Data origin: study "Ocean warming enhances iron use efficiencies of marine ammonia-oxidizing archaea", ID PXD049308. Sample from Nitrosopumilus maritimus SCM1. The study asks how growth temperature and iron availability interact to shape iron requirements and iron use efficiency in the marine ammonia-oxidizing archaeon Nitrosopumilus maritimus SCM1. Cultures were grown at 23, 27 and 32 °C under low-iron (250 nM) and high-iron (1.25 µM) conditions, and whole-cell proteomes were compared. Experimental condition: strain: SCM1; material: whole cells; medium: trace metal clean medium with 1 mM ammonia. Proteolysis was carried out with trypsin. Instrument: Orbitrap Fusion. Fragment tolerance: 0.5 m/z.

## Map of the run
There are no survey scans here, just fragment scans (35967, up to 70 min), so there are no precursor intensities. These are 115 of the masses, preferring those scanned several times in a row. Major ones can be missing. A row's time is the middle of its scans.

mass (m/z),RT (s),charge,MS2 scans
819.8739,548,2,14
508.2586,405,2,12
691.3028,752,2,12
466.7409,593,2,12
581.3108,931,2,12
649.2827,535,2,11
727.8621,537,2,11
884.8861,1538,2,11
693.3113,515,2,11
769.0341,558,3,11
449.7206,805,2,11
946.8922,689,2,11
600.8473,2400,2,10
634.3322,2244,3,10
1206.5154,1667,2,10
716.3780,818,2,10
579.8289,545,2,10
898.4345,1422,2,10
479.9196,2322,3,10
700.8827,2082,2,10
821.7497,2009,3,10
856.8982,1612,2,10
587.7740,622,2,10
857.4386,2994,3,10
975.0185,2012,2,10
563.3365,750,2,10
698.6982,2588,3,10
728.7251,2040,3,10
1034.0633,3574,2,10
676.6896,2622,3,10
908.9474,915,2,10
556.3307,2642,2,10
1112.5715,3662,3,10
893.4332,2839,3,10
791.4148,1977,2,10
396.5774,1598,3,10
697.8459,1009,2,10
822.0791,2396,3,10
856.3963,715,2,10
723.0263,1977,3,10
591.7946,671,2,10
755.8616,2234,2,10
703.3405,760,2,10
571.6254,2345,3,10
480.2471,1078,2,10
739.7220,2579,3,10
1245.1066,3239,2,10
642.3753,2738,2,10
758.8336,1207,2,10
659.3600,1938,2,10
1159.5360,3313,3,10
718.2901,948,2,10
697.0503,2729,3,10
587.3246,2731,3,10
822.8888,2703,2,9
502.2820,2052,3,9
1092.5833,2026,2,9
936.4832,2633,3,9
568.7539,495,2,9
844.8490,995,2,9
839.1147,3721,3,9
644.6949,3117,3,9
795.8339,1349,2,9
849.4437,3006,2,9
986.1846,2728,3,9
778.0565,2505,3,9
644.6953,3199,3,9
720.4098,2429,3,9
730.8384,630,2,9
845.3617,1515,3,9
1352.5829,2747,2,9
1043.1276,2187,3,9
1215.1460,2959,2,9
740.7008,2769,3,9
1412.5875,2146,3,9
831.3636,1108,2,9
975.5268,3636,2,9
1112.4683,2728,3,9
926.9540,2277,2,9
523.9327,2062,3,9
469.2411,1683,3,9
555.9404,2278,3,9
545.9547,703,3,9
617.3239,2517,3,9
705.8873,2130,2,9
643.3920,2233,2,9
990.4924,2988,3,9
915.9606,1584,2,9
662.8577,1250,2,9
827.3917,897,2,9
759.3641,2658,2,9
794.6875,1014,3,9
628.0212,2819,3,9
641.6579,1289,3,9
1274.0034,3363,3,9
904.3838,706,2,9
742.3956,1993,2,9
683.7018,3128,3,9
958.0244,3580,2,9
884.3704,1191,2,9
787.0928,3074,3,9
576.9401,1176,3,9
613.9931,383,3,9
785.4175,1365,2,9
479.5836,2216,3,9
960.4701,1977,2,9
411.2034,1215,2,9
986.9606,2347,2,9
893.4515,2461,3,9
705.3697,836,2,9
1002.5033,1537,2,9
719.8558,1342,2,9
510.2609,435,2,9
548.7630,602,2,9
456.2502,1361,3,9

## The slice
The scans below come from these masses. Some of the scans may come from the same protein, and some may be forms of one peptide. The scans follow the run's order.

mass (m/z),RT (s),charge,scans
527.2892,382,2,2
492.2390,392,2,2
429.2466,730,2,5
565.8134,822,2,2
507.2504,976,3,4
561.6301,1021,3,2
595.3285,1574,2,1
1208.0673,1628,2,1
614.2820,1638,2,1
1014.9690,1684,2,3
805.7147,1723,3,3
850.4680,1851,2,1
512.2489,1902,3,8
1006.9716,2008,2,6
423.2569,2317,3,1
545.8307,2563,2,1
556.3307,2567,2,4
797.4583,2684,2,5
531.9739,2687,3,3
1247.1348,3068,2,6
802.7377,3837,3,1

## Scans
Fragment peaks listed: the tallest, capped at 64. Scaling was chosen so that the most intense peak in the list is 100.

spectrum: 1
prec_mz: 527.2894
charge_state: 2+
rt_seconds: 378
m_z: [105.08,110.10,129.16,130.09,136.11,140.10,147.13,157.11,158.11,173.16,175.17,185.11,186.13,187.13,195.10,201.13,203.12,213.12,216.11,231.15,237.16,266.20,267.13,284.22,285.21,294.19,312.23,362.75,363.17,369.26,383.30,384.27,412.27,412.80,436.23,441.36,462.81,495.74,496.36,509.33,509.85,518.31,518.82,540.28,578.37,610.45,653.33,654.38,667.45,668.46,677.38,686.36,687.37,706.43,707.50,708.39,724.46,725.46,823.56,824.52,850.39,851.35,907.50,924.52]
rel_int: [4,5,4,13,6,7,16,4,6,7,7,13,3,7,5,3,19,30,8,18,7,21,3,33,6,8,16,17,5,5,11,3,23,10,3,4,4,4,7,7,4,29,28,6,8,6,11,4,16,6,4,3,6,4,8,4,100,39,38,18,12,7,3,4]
Sequences that fit: {"ETVGGNIVHK": "99%"}
Interpreted peaks:
- 110.10: immonium H
- 129.16: y(1)-H2O
- 130.09: y(1)-NH3
- 147.13: y(1)
- 203.12: a(2)
- 213.12: b(2)-H2O
- 231.15: b(2)
- 266.20: y(2)-H2O
- 284.22: y(2)
- 312.23: b(3)-H2O
- 362.75: y(7)++
- 369.26: b(4)-H2O
- 383.30: y(3)
- 384.27: y(3) isotope
- 412.27: y(8)++
- 462.81: y(9)++
- 496.36: y(4)
- 518.31: parent-H2O++
- 540.28: b(6)-H2O
- 610.45: y(5)
- 653.33: b(7)-H2O
- 667.45: y(6)
- 668.46: y(6) isotope
- 706.43: y(7)-H2O
- 707.50: y(7)-NH3
- 708.39: y(7)-NH3 isotope
- 724.46: y(7)
- 725.46: y(7) isotope
- 823.56: y(8)
- 824.52: y(8) isotope
- 907.50: b(9)
- 924.52: y(9)

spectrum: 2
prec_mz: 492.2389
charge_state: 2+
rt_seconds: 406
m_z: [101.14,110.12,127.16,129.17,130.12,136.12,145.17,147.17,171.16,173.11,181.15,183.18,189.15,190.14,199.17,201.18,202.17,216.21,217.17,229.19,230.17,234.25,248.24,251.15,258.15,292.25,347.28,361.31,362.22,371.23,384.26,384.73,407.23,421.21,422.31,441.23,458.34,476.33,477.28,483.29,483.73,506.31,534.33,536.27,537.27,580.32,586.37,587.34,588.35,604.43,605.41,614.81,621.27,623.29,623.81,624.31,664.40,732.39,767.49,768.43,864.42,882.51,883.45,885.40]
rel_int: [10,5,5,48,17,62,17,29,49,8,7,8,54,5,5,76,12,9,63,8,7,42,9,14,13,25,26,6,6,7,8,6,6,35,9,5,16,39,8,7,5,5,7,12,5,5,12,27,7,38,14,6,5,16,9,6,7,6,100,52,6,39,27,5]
Sequences that fit: {"TDYQEISK": "99%"}
Interpreted peaks:
- 129.17: y(1)-H2O
- 136.12: immonium Y
- 147.17: y(1)
- 189.15: a(2)
- 199.17: b(2)-H2O
- 216.21: y(2)-H2O
- 217.17: b(2)
- 234.25: y(2)
- 347.28: y(3)
- 384.26: y(6)++
- 458.34: y(4)-H2O
- 476.33: y(4)
- 477.28: y(4) isotope
- 483.29: parent-H2O++
- 586.37: y(5)-H2O
- 587.34: y(5)-NH3
- 588.35: y(5)-NH3 isotope
- 604.43: y(5)
- 605.41: y(5) isotope
- 732.39: b(6)-H2O
- 767.49: y(6)
- 768.43: y(6) isotope
- 864.42: y(7)-H2O
- 882.51: y(7)
- 883.45: y(7) isotope

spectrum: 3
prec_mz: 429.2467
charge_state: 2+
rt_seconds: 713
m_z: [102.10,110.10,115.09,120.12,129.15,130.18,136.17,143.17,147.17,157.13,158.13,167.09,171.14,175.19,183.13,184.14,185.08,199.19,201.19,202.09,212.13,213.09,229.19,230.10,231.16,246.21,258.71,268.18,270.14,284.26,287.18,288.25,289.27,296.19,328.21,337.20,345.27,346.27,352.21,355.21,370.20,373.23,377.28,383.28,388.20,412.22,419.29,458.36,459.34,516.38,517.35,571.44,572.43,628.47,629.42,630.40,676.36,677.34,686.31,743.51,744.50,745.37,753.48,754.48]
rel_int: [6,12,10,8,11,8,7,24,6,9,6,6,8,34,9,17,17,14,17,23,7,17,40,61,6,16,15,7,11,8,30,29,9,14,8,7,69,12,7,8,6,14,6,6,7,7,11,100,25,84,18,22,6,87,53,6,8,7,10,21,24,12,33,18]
Sequences that fit: {"NDGLIVAR": "99%"}
Interpreted peaks:
- 157.13: y(1)-H2O
- 175.19: y(1)
- 202.09: a(2)
- 212.13: b(2)-H2O
- 213.09: b(2)-NH3
- 230.10: b(2)
- 246.21: y(2)
- 270.14: b(3)-NH3
- 287.18: b(3)
- 328.21: y(3)-NH3
- 345.27: y(3)
- 383.28: b(4)-NH3
- 458.36: y(4)
- 459.34: y(4) isotope
- 571.44: y(5)
- 572.43: y(5) isotope
- 628.47: y(6)
- 743.51: y(7)

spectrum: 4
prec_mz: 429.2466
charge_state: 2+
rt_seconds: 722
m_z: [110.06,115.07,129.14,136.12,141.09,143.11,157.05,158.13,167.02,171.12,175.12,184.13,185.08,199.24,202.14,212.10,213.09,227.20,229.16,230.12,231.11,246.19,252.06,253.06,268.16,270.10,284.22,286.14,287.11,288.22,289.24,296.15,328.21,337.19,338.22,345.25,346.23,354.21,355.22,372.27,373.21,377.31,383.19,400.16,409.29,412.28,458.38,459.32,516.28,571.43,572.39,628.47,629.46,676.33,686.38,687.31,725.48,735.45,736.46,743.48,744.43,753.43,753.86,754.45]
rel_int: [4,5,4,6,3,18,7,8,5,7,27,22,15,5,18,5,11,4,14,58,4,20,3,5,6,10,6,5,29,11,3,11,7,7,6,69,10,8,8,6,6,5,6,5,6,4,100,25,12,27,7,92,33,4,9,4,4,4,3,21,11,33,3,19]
The same precursor as scan 3 and at about the same time. Recurring here: that scan's b(3), y(1), y(2), y(3), y(4), y(5), y(6) and y(7).
Sequences that fit: {"NDGLIVAR": "99%"}
Interpreted peaks:
- 158.13: y(1)-NH3
- 175.12: y(1)
- 202.14: a(2)
- 212.10: b(2)-H2O
- 213.09: b(2)-NH3
- 229.16: y(2)-NH3
- 230.12: b(2)
- 246.19: y(2)
- 270.10: b(3)-NH3
- 287.11: b(3)
- 328.21: y(3)-NH3
- 345.25: y(3)
- 383.19: b(4)-NH3
- 400.16: b(4)
- 458.38: y(4)
- 459.32: y(4) isotope
- 571.43: y(5)
- 572.39: y(5) isotope
- 628.47: y(6)
- 629.46: y(6) isotope
- 725.48: y(7)-H2O
- 743.48: y(7)
- 744.43: y(7) isotope

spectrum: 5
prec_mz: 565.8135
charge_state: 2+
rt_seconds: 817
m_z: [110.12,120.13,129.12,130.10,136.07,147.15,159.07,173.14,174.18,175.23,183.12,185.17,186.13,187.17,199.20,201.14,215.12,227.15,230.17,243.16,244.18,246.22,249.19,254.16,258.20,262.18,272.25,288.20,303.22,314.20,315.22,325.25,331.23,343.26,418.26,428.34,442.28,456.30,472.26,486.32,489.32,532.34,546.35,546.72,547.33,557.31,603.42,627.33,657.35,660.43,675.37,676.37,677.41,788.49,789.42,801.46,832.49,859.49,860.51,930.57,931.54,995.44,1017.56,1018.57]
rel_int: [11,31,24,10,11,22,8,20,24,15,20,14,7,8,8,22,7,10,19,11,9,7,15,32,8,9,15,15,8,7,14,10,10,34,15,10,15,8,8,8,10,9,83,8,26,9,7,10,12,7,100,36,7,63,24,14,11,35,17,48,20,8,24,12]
Sequences that fit: {"LSAALEGAGVSR": "99%"}
Interpreted peaks:
- 173.14: a(2)
- 183.12: b(2)-H2O
- 201.14: b(2)
- 254.16: b(3)-H2O
- 262.18: y(2)
- 272.25: b(3)
- 315.22: a(4)
- 325.25: b(4)-H2O
- 343.26: b(4)
- 418.26: y(4)
- 428.34: a(5)
- 456.30: b(5)
- 472.26: y(5)-NH3
- 489.32: y(5)
- 546.35: y(6)
- 657.35: y(7)-H2O
- 675.37: y(7)
- 676.37: y(7) isotope
- 788.49: y(8)
- 789.42: y(8) isotope
- 859.49: y(9)
- 860.51: y(9) isotope
- 930.57: y(10)
- 931.54: y(10) isotope
- 1017.56: y(11)
- 1018.57: y(11) isotope

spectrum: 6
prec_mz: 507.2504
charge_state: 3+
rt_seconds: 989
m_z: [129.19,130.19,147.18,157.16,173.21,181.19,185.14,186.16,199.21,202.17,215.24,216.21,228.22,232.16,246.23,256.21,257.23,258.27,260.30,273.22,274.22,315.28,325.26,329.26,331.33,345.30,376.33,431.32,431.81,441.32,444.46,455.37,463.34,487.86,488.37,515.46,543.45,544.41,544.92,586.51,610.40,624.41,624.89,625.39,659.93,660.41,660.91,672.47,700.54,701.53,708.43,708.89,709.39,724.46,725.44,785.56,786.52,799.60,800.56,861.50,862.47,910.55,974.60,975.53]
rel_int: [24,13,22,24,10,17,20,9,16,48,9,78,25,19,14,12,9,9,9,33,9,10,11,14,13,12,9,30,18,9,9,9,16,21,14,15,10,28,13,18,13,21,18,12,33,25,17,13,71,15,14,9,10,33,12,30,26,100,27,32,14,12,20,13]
Sequences that fit: {"SNAC(+57.02)ILHNFSTQK": "99%"}
Interpreted peaks:
- 129.19: y(1)-H2O
- 147.18: y(1)
- 185.14: b(2)-NH3
- 202.17: b(2)
- 232.16: y(4)++
- 256.21: b(3)-NH3
- 258.27: y(2)-NH3
- 273.22: b(3)
- 376.33: y(3)
- 431.32: y(7)++
- 463.34: y(4)
- 487.86: y(8)++
- 544.41: y(9)++
- 610.40: y(5)
- 624.41: y(10)++
- 659.93: y(11)++
- 724.46: y(6)
- 725.44: y(6) isotope
- 861.50: y(7)
- 862.47: y(7) isotope
- 910.55: b(8)
- 974.60: y(8)
- 975.53: y(8) isotope

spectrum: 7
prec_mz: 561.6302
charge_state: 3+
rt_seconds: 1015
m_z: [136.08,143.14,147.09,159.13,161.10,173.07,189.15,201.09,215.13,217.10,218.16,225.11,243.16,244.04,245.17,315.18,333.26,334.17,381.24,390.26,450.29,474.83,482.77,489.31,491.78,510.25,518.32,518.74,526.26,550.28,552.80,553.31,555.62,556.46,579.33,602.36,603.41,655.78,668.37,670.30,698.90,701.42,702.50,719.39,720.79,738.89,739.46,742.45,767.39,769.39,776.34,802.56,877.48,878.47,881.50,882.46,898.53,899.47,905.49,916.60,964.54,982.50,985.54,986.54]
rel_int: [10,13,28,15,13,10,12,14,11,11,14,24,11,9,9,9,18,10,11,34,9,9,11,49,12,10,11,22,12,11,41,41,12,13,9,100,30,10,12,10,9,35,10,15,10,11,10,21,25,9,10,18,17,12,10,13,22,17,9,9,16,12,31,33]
Sequences that fit: {"STLDHNVNTVLVNEK": "99%"}
Interpreted peaks:
- 147.09: y(1)
- 161.10: a(2)
- 189.15: b(2)
- 245.17: y(4)++
- 390.26: y(3)
- 482.77: b(9)-H2O++
- 489.31: y(4)
- 491.78: b(9)++
- 526.26: a(5)
- 602.36: y(5)
- 603.41: y(5) isotope
- 668.37: b(6)
- 701.42: y(6)
- 702.50: y(6) isotope
- 767.39: b(7)
- 802.56: y(7)
- 881.50: b(8)
- 916.60: y(8)
- 982.50: b(9)

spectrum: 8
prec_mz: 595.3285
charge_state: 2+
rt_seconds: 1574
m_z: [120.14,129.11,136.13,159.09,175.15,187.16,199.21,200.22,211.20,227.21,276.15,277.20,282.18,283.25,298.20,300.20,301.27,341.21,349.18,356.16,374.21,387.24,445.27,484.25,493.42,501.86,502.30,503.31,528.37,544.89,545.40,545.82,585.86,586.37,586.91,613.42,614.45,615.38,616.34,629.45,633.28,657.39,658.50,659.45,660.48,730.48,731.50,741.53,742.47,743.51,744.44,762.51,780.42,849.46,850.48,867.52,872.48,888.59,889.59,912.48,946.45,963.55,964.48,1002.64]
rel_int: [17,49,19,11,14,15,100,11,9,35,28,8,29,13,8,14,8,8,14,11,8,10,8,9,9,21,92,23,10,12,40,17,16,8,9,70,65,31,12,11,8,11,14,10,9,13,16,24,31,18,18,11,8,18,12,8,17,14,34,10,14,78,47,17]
Sequences that fit: {"IINSFLPEEK": "99%"}
Interpreted peaks:
- 120.14: immonium F
- 129.11: y(1)-H2O
- 199.21: a(2)
- 227.21: b(2)
- 276.15: y(2)
- 341.21: b(3)
- 387.24: y(3)-H2O
- 484.25: y(4)-H2O
- 502.30: y(4)
- 503.31: y(4) isotope
- 586.37: parent-H2O++
- 615.38: y(5)
- 616.34: y(5) isotope
- 744.44: y(6)-H2O
- 762.51: y(6)
- 849.46: y(7)
- 850.48: y(7) isotope
- 946.45: y(8)-NH3
- 963.55: y(8)
- 964.48: y(8) isotope

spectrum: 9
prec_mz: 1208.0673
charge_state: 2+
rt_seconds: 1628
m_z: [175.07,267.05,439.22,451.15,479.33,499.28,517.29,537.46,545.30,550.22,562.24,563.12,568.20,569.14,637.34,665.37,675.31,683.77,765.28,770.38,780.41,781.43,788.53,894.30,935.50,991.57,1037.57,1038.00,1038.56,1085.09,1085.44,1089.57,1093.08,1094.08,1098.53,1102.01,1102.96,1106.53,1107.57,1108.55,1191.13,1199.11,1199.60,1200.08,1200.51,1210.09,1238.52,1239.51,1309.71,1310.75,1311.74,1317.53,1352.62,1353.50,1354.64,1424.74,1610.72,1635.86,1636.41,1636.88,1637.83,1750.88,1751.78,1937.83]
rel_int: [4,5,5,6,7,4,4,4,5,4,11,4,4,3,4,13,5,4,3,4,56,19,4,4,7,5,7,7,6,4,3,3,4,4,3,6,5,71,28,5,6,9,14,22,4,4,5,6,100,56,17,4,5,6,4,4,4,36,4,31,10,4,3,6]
Sequences that fit: {"LVEHGEDPNDPGGYFIINGSER": "99%"}
Interpreted peaks:
- 175.07: y(1)
- 479.33: b(4)
- 545.30: y(5)-NH3
- 562.24: y(5)
- 563.12: y(5) isotope
- 637.34: a(6)
- 665.37: b(6)
- 675.31: y(6)
- 780.41: b(7)
- 781.43: b(7) isotope
- 788.53: y(7)
- 935.50: y(8)
- 991.57: b(9)
- 1037.57: y(19)++
- 1089.57: b(10)-NH3
- 1093.08: y(20)-H2O++
- 1098.53: y(9)
- 1102.01: y(20)++
- 1106.53: b(10)
- 1107.57: b(10) isotope
- 1199.11: parent-H2O++
- 1309.71: y(12)
- 1310.75: y(12) isotope
- 1317.53: b(13)
- 1424.74: y(13)
- 1610.72: b(15)-NH3
- 1635.86: y(15)
- 1750.88: y(16)
- 1751.78: y(16) isotope

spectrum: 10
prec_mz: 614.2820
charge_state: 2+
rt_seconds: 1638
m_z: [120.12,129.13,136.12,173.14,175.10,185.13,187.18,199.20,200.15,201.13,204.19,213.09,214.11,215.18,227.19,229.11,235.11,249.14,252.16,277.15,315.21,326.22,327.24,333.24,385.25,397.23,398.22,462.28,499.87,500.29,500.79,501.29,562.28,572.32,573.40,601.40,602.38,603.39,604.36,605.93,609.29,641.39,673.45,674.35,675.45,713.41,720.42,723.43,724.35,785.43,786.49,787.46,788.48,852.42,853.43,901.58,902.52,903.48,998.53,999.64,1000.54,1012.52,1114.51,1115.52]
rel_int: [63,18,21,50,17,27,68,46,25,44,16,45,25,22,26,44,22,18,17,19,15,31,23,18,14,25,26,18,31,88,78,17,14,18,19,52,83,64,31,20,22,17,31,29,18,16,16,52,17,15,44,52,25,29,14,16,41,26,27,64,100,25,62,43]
Sequences that fit: {"IDFENFEEGK": "99%"}
Interpreted peaks:
- 120.12: immonium F
- 129.13: y(1)-H2O
- 201.13: a(2)
- 204.19: y(2)
- 229.11: b(2)
- 315.21: y(3)-H2O
- 333.24: y(3)
- 462.28: y(4)
- 500.29: y(8)++
- 609.29: y(5)
- 723.43: y(6)
- 724.35: y(6) isotope
- 852.42: y(7)
- 853.43: y(7) isotope
- 999.64: y(8)
- 1114.51: y(9)
- 1115.52: y(9) isotope

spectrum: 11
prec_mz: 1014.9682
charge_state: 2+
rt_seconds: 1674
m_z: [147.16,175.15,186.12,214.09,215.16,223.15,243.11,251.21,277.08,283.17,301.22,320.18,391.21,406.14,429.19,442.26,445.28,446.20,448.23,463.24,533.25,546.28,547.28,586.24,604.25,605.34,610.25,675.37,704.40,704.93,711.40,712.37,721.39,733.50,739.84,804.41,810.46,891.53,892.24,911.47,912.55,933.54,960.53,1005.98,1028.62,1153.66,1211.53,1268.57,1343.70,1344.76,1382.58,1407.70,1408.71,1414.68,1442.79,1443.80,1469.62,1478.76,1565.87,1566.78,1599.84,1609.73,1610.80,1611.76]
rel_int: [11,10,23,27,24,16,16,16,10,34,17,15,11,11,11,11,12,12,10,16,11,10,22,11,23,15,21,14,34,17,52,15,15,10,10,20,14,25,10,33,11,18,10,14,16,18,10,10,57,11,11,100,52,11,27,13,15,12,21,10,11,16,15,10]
Sequences that fit: {"NVSYSAPVMM(+15.99)EASVVEDGK": "50%", "NVSYSAPVM(+15.99)MEASVVEDGK": "50%"}
Interpreted peaks (first sequence):
- 147.16: y(1)
- 186.12: a(2) or y(2)-H2O
- 214.09: b(2)
- 283.17: b(3)-H2O
- 301.22: b(3)
- 448.23: y(4)
- 533.25: b(5)-H2O
- 547.28: y(5)
- 604.25: b(6)-H2O
- 704.40: y(13)++
- 733.50: y(7)
- 739.84: y(14)++
- 804.41: y(8)
- 933.54: y(9)
- 1005.98: parent-H2O++
- 1211.53: y(11)
- 1268.57: a(12)
- 1407.70: y(13)
- 1408.71: y(13) isotope
- 1478.76: y(14)
- 1565.87: y(15)
- 1566.78: y(15) isotope

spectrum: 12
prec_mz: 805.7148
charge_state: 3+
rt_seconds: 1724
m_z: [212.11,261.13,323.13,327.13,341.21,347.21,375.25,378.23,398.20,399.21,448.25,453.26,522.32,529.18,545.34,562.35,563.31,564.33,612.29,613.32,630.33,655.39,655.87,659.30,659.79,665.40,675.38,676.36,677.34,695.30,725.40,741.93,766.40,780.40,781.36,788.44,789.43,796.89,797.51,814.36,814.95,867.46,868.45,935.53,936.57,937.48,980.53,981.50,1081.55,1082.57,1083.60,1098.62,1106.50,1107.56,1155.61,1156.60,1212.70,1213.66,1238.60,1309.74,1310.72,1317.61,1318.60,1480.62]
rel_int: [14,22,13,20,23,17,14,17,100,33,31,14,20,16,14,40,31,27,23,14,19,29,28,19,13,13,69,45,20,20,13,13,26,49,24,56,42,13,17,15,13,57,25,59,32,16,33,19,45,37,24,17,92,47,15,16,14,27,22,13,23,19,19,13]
The same neutral mass as scan 9, at another charge, but 2 min later. The peaks in common include scan 9's b(10), b(13), y(5), y(6), y(7), y(8), y(9) and y(12).
Sequences that fit: {"LVEHGEDPNDPGGYFIINGSER": "99%"}
Interpreted peaks:
- 448.25: y(4)
- 562.35: y(5)
- 655.39: y(12)++
- 659.30: b(13)++
- 665.40: b(6)
- 675.38: y(6)
- 780.40: b(7)
- 781.36: b(7) isotope
- 788.44: y(7)
- 814.36: b(15)++
- 935.53: y(8)
- 936.57: y(8) isotope
- 1081.55: y(9)-NH3
- 1082.57: y(9)-NH3 isotope
- 1098.62: y(9)
- 1106.50: b(10)
- 1107.56: b(10) isotope
- 1155.61: y(10)
- 1212.70: y(11)
- 1309.74: y(12)
- 1317.61: b(13)
- 1318.60: b(13) isotope
- 1480.62: b(14)

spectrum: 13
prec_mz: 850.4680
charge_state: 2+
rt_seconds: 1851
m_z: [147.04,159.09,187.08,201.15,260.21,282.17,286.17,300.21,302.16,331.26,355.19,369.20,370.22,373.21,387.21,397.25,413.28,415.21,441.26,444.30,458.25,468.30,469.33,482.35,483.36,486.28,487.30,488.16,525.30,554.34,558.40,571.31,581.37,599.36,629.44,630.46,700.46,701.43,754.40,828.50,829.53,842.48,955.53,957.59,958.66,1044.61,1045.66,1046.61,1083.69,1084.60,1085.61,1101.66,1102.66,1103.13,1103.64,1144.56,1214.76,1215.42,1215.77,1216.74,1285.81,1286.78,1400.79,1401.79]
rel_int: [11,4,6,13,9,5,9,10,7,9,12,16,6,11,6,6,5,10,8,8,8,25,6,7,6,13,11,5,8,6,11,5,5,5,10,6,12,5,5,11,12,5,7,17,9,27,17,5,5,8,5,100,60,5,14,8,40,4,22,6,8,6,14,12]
Sequences that fit: {"LSVDALGSEQAANLAIK": "99%"}
Interpreted peaks:
- 147.04: y(1)
- 201.15: b(2)
- 260.21: y(2)
- 282.17: b(3)-H2O
- 300.21: b(3)
- 331.26: y(3)
- 387.21: a(4)
- 397.25: b(4)-H2O
- 415.21: b(4)
- 444.30: y(4)
- 458.25: a(5)
- 468.30: b(5)-H2O
- 469.33: b(5)-H2O isotope
- 486.28: b(5)
- 558.40: y(5)
- 571.31: a(6)
- 581.37: b(6)-H2O
- 599.36: b(6)
- 629.44: y(6)
- 700.46: y(7)
- 701.43: y(7) isotope
- 828.50: y(8)
- 957.59: y(9)
- 958.66: y(9) isotope
- 1044.61: y(10)
- 1045.66: y(10) isotope
- 1083.69: y(11)-H2O
- 1084.60: y(11)-NH3
- 1085.61: y(11)-NH3 isotope
- 1101.66: y(11)
- 1102.66: y(11) isotope
- 1214.76: y(12)
- 1285.81: y(13)
- 1286.78: y(13) isotope
- 1400.79: y(14)
- 1401.79: y(14) isotope

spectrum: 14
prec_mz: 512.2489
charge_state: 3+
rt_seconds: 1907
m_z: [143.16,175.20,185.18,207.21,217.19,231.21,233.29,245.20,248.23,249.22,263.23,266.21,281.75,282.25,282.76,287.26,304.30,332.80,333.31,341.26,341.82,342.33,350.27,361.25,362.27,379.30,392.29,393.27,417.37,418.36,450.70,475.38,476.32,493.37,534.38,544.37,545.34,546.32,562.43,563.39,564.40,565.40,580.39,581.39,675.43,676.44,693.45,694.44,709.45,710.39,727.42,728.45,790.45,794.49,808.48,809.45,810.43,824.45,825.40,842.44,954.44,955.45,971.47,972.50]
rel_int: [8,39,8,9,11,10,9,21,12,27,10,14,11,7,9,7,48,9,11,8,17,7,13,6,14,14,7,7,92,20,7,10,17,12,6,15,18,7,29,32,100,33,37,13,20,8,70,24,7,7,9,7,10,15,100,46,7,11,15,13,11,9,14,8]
Sequences that fit: {"QHLNSFDEFLER": "99%"}
Interpreted peaks:
- 175.20: y(1)
- 248.23: b(2)-H2O
- 249.22: b(2)-NH3
- 266.21: b(2)
- 287.26: y(2)-NH3
- 304.30: y(2)
- 361.25: b(3)-H2O
- 362.27: b(3)-NH3
- 379.30: b(3)
- 417.37: y(3)
- 418.36: y(3) isotope
- 475.38: b(4)-H2O
- 476.32: b(4)-NH3
- 493.37: b(4)
- 562.43: b(5)-H2O
- 564.40: y(4)
- 565.40: y(4) isotope
- 580.39: b(5)
- 581.39: b(5) isotope
- 675.43: y(5)-H2O
- 693.45: y(5)
- 694.44: y(5) isotope
- 709.45: b(6)-H2O
- 710.39: b(6)-NH3
- 727.42: b(6)
- 790.45: y(6)-H2O
- 808.48: y(6)
- 809.45: y(6) isotope
- 824.45: b(7)-H2O
- 842.44: b(7)
- 971.47: b(8)
- 972.50: b(8) isotope

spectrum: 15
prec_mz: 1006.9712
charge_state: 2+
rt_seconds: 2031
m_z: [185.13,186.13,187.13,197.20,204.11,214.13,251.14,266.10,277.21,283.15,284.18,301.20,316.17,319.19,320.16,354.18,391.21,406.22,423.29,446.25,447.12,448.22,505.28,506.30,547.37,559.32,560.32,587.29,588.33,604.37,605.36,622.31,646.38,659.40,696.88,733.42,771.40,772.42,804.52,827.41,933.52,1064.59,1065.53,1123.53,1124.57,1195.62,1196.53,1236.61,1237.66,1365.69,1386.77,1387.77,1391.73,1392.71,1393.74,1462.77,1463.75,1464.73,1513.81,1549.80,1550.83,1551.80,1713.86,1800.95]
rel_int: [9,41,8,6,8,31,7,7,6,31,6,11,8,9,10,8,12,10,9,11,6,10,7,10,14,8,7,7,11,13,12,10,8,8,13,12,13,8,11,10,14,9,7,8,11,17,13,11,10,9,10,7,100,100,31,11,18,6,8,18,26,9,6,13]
Sequences that fit: {"NVSYSAPVMMEASVVEDGK": "99%"}
Interpreted peaks:
- 186.13: a(2)
- 197.20: b(2)-NH3
- 204.11: y(2)
- 214.13: b(2)
- 283.15: b(3)-H2O
- 301.20: b(3)
- 319.19: y(3)
- 446.25: b(4)-H2O
- 448.22: y(4)
- 547.37: y(5)
- 604.37: b(6)-H2O
- 622.31: b(6)
- 646.38: y(6)
- 733.42: y(7)
- 804.52: y(8)
- 933.52: y(9)
- 1064.59: y(10)
- 1065.53: y(10) isotope
- 1195.62: y(11)
- 1196.53: y(11) isotope
- 1391.73: y(13)
- 1392.71: y(13) isotope
- 1462.77: y(14)
- 1549.80: y(15)

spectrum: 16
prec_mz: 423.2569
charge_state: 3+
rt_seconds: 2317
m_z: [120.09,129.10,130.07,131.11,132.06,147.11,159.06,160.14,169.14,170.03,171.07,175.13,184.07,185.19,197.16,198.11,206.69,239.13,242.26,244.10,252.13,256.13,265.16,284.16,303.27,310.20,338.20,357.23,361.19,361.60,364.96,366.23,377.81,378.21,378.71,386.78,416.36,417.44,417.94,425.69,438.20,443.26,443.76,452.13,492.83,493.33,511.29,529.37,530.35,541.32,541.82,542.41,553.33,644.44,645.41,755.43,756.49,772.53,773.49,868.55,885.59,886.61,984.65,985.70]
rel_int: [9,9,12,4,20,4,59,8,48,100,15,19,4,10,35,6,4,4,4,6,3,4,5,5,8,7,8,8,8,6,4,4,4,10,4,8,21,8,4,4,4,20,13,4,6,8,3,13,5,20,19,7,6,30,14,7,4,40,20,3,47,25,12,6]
Sequences that fit: {"WPVIQDILKR": "99%"}
Interpreted peaks:
- 159.06: immonium W
- 175.13: y(1)
- 256.13: a(2)
- 284.16: b(2)
- 303.27: y(2)
- 361.19: b(6)-H2O++ or y(9)+++
- 377.81: y(6)-H2O++
- 386.78: y(6)++
- 416.36: y(3)
- 417.44: y(3) isotope
- 443.26: y(7)++
- 492.83: y(8)++
- 529.37: y(4)
- 530.35: y(4) isotope
- 541.32: y(9)++
- 644.44: y(5)
- 645.41: y(5) isotope
- 755.43: y(6)-NH3
- 756.49: y(6)-NH3 isotope
- 772.53: y(6)
- 773.49: y(6) isotope
- 868.55: y(7)-NH3
- 885.59: y(7)
- 886.61: y(7) isotope
- 984.65: y(8)
- 985.70: y(8) isotope

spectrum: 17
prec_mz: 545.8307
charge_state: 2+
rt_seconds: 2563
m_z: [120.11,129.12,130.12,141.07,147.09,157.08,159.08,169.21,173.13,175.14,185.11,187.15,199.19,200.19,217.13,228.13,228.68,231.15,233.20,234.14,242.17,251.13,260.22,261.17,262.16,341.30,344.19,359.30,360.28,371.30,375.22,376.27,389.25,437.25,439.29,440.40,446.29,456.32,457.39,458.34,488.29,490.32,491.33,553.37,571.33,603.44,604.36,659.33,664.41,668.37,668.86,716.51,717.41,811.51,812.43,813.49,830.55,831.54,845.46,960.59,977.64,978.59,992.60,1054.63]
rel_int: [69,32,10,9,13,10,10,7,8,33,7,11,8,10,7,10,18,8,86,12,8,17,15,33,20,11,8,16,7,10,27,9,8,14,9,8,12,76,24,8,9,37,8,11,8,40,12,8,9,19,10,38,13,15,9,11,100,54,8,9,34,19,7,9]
Sequences that fit: {"LFNLITELK": "99%"}
Interpreted peaks:
- 120.11: immonium F
- 129.12: y(1)-H2O
- 147.09: y(1)
- 233.20: a(2)
- 242.17: y(2)-H2O
- 260.22: y(2)
- 261.17: b(2)
- 371.30: y(3)-H2O
- 375.22: b(3)
- 376.27: b(3) isotope
- 389.25: y(3)
- 488.29: b(4)
- 490.32: y(4)
- 491.33: y(4) isotope
- 603.44: y(5)
- 604.36: y(5) isotope
- 716.51: y(6)
- 717.41: y(6) isotope
- 813.49: b(7)-H2O or y(7)-NH3
- 830.55: y(7)
- 960.59: y(8)-NH3
- 977.64: y(8)
- 978.59: y(8) isotope

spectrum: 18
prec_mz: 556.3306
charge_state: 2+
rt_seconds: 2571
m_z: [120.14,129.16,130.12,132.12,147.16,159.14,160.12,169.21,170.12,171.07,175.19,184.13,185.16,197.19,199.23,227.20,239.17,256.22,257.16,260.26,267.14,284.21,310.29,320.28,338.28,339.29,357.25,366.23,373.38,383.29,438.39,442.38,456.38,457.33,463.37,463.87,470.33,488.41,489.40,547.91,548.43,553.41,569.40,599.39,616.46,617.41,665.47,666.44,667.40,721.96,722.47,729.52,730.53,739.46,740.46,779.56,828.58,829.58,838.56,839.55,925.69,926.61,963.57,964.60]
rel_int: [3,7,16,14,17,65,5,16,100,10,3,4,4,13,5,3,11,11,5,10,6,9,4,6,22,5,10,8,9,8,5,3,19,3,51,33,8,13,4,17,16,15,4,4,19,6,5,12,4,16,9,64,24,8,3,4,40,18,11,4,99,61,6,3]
Compared with scan 16, this peptide measures about 156.10 Da lighter. The peaks in common include that scan's b(2). Moved by the same mass: scan 16's y(2) to 147.16 (y(1) here), y(3) to 260.26 (y(2) here), y(4) to 373.38 (y(3) here), y(5) to 488.41 (y(4) here), y(6) to 616.46 (y(5) here).
Sequences that fit: {"WPVIQDILK": "99%"}
Interpreted peaks:
- 129.16: y(1)-H2O
- 130.12: y(1)-NH3
- 147.16: y(1)
- 256.22: a(2)
- 260.26: y(2)
- 267.14: b(2)-NH3
- 284.21: b(2)
- 366.23: b(3)-NH3
- 373.38: y(3)
- 383.29: b(3)
- 463.37: y(8)++
- 470.33: y(4)-H2O
- 488.41: y(4)
- 489.40: y(4) isotope
- 599.39: y(5)-NH3
- 616.46: y(5)
- 617.41: y(5) isotope
- 722.47: b(6)-NH3
- 729.52: y(6)
- 730.53: y(6) isotope
- 739.46: b(6)
- 740.46: b(6) isotope
- 828.58: y(7)
- 829.58: y(7) isotope
- 925.69: y(8)
- 926.61: y(8) isotope

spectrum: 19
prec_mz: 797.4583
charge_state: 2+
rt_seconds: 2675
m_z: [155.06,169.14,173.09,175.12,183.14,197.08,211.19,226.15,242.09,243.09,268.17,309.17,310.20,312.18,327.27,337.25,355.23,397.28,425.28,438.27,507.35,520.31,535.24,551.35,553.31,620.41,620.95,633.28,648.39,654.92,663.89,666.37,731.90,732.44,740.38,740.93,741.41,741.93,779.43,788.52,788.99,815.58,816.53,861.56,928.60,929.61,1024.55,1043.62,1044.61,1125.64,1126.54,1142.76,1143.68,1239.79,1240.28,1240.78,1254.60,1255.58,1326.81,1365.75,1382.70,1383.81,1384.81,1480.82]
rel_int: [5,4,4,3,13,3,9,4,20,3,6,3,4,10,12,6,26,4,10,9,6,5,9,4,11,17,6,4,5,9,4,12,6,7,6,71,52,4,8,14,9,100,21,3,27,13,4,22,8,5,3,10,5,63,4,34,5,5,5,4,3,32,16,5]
Sequences that fit: {"IPGSPVDIPVVTLMR": "99%"}
Interpreted peaks:
- 175.12: y(1)
- 183.14: a(2)
- 211.19: b(2)
- 268.17: b(3)
- 327.27: a(4)
- 337.25: b(4)-H2O
- 355.23: b(4)
- 520.31: y(4)
- 551.35: b(6)
- 620.41: y(11)++
- 648.39: b(7)-H2O
- 654.92: y(12)-H2O++
- 663.89: y(12)++
- 666.37: b(7)
- 740.93: y(14)++
- 779.43: b(8)
- 788.52: parent-H2O++
- 815.58: y(7)
- 816.53: y(7) isotope
- 928.60: y(8)
- 929.61: y(8) isotope
- 1043.62: y(9)
- 1044.61: y(9) isotope
- 1125.64: y(10)-NH3
- 1126.54: y(10)-NH3 isotope
- 1142.76: y(10)
- 1143.68: y(10) isotope
- 1239.79: y(11)
- 1326.81: y(12)
- 1365.75: y(13)-H2O
- 1383.81: y(13)
- 1384.81: y(13) isotope
- 1480.82: y(14)

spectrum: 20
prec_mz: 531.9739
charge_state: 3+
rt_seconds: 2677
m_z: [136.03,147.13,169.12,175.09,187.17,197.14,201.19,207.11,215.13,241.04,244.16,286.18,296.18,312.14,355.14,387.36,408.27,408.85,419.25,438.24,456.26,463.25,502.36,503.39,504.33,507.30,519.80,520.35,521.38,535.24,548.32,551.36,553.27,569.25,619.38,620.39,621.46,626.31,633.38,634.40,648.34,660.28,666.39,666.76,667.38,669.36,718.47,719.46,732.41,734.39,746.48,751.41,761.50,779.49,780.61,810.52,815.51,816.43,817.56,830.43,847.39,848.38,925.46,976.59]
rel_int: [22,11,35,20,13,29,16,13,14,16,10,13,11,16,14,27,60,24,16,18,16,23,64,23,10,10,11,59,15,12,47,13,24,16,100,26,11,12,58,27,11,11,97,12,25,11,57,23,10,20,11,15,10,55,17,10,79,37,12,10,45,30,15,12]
Same neutral mass as scan 19, in a different charge state and at about the same time. The peaks in common include that scan's b(4), b(6), b(7), b(8), y(1), y(4) and y(7).
Sequences that fit: {"IPGSPVDIPVVTLMR": "99%"}
Interpreted peaks:
- 175.09: y(1)
- 355.14: b(4)
- 408.27: y(7)++
- 419.25: y(3)
- 502.36: y(4)-H2O
- 503.39: y(4)-H2O isotope
- 520.35: y(4)
- 521.38: y(4) isotope
- 551.36: b(6)
- 619.38: y(5)
- 648.34: b(7)-H2O
- 666.39: b(7)
- 718.47: y(6)
- 719.46: y(6) isotope
- 761.50: b(8)-H2O
- 779.49: b(8)
- 780.61: b(8) isotope
- 815.51: y(7)
- 816.43: y(7) isotope

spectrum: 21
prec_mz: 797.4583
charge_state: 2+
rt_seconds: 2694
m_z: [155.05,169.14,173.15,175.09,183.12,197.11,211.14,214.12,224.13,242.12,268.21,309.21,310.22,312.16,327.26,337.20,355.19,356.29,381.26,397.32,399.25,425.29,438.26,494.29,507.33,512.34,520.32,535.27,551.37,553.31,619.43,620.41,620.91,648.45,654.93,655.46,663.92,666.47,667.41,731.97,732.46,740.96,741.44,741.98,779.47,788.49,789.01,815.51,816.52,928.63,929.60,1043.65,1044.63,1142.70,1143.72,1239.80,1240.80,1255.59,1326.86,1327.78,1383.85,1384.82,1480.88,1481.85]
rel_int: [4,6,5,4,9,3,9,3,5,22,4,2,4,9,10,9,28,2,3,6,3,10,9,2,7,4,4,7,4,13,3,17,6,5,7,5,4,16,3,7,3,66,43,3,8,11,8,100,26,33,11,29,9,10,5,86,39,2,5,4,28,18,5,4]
Same precursor as scan 19 and at about the same time. Shared peaks include scan 19's y(10), y(11), y(11)++, y(12), y(12)++, y(13), y(14) and y(14)++.
Sequences that fit: {"IPGSPVDIPVVTLMR": "99%"}
Interpreted peaks:
- 175.09: y(1)
- 183.12: a(2)
- 211.14: b(2)
- 268.21: b(3)
- 327.26: a(4)
- 337.20: b(4)-H2O
- 355.19: b(4)
- 356.29: b(4) isotope
- 399.25: y(7)-H2O++
- 520.32: y(4)
- 551.37: b(6)
- 619.43: y(5)
- 620.41: y(11)++
- 648.45: b(7)-H2O
- 654.93: y(12)-H2O++
- 663.92: y(12)++
- 666.47: b(7)
- 667.41: b(7) isotope
- 731.97: y(14)-H2O++
- 740.96: y(14)++
- 779.47: b(8)
- 788.49: parent-H2O++
- 815.51: y(7)
- 816.52: y(7) isotope
- 928.63: y(8)
- 929.60: y(8) isotope
- 1043.65: y(9)
- 1044.63: y(9) isotope
- 1142.70: y(10)
- 1143.72: y(10) isotope
- 1239.80: y(11)
- 1240.80: y(11) isotope
- 1326.86: y(12)
- 1327.78: y(12) isotope
- 1383.85: y(13)
- 1384.82: y(13) isotope
- 1480.88: y(14)
- 1481.85: y(14) isotope

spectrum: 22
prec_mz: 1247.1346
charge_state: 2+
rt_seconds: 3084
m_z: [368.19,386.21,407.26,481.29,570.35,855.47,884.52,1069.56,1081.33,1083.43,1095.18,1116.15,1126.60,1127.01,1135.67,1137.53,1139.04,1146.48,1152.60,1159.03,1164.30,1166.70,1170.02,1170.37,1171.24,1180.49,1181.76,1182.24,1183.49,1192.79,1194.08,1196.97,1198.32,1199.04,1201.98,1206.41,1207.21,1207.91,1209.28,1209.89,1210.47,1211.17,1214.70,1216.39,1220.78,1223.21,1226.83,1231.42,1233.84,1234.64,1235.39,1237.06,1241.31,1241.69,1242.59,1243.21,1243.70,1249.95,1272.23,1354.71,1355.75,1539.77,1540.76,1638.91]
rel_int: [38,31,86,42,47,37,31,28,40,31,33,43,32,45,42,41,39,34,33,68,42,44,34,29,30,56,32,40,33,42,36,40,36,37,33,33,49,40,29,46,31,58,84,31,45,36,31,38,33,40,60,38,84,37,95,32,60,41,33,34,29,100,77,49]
Sequences that fit: {"GLQSIINEVGQIDIENAEYPYK": "90%"}
Interpreted peaks:
- 368.19: b(4)-H2O
- 386.21: b(4)
- 407.26: y(3)
- 481.29: b(5)-H2O
- 570.35: y(4)
- 855.47: b(8)
- 884.52: y(7)
- 1126.60: y(9)
- 1241.69: y(10)
- 1354.71: y(11)
- 1355.75: y(11) isotope
- 1539.77: y(13)
- 1540.76: y(13) isotope
- 1638.91: y(14)

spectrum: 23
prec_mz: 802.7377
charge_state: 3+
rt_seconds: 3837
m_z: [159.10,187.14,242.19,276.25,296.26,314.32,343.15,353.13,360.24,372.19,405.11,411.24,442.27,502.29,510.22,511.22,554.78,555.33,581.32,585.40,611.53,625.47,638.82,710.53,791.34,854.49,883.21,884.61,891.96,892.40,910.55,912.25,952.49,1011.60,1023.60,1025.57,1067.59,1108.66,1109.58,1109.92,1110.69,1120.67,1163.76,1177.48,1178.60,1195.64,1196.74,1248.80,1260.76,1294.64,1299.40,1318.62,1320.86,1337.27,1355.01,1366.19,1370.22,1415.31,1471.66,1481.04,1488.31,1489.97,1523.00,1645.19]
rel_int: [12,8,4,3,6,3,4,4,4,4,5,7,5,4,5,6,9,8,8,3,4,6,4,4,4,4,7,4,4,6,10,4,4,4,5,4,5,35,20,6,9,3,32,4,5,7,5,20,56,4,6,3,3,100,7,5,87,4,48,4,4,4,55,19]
Sequences that fit: {"EIAAAVSLVDELQDELEASFEK": "90%"}
Interpreted peaks:
- 276.25: y(2)
- 296.26: b(3)-H2O
- 314.32: b(3)
- 510.22: y(4)
- 555.33: b(6)
- 581.32: y(5)
- 854.49: b(9)
- 883.21: y(15)++
- 952.49: y(8)
- 1011.60: y(18)++
- 1067.59: y(9)
- 1177.48: y(10)-H2O
- 1178.60: y(10)-NH3
- 1195.64: y(10)
- 1196.74: y(10) isotope

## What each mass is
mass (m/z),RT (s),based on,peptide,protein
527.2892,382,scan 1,ETVGGNIVHK,DNA-directed RNA polymerase subunit beta (A9A459)
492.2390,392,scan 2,TDYQEISK,mre11
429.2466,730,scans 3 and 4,NDGLIVAR,DNA-directed RNA polymerase subunit beta (A9A459)
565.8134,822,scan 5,LSAALEGAGVSR,Type-4 uracil-DNA glycosylase (A9A4H4)
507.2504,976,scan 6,SNAC(+57.02)ILHNFSTQK,DNA-directed RNA polymerase subunit beta (A9A459)
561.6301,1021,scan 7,STLDHNVNTVLVNEK,Uncharacterized protein (A9A157)
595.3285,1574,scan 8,IINSFLPEEK,Uncharacterized protein (A9A157)
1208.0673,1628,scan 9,LVEHGEDPNDPGGYFIINGSER,DNA-directed RNA polymerase subunit beta (A9A459)
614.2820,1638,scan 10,IDFENFEEGK,Uncharacterized protein (A9A157)
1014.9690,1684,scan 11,NVSYSAPVMM(+15.99)EASVVEDGK (site uncertain),DNA-directed RNA polymerase subunit beta (A9A459)
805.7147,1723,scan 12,LVEHGEDPNDPGGYFIINGSER,DNA-directed RNA polymerase subunit beta (A9A459)
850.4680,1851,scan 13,LSVDALGSEQAANLAIK,mre11
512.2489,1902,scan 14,QHLNSFDEFLER,DNA-directed RNA polymerase subunit beta (A9A459)
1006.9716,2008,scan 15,NVSYSAPVMMEASVVEDGK,DNA-directed RNA polymerase subunit beta (A9A459)
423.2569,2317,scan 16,WPVIQDILKR,DNA-directed RNA polymerase subunit beta (A9A459)
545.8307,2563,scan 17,LFNLITELK,Type-4 uracil-DNA glycosylase (A9A4H4)
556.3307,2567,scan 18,WPVIQDILK,DNA-directed RNA polymerase subunit beta (A9A459)
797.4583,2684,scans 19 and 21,IPGSPVDIPVVTLMR,DNA-directed RNA polymerase subunit beta (A9A459)
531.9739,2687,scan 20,IPGSPVDIPVVTLMR,DNA-directed RNA polymerase subunit beta (A9A459)
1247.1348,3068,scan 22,GLQSIINEVGQIDIENAEYPYK,DNA-directed RNA polymerase subunit beta (A9A459)
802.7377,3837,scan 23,EIAAAVSLVDELQDELEASFEK,DNA-directed RNA polymerase subunit beta (A9A459)

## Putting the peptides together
- Scans 1, 3, 4, 6, 9, 11, 12, 14, 15, 16, 18, 19, 20, 21, 22 and 23: 11 peptides of DNA-directed RNA polymerase subunit beta (Nmar_0347, A9A459). These scans cover residues 9-18, 24-57, 89-107, 125-159, 177-186, 206-228 and 237-258 of its 1115 residues.
- Scans 2 and 13: 2 peptides of DNA double-strand break repair protein Mre11 (mre11, A9A1G1). These scans cover residues 251-258 and 333-349 of its 380 residues.
- Scans 5 and 17: 2 peptides of Type-4 uracil-DNA glycosylase (Nmar_1056, A9A4H4). These scans cover residues 63-74 and 175-183 of its 196 residues.
- Scans 7, 8 and 10: 3 peptides of Uncharacterized protein (Nmar_0118, A9A157). These scans cover residues 403-412, 441-455 and 517-526 of its 526 residues.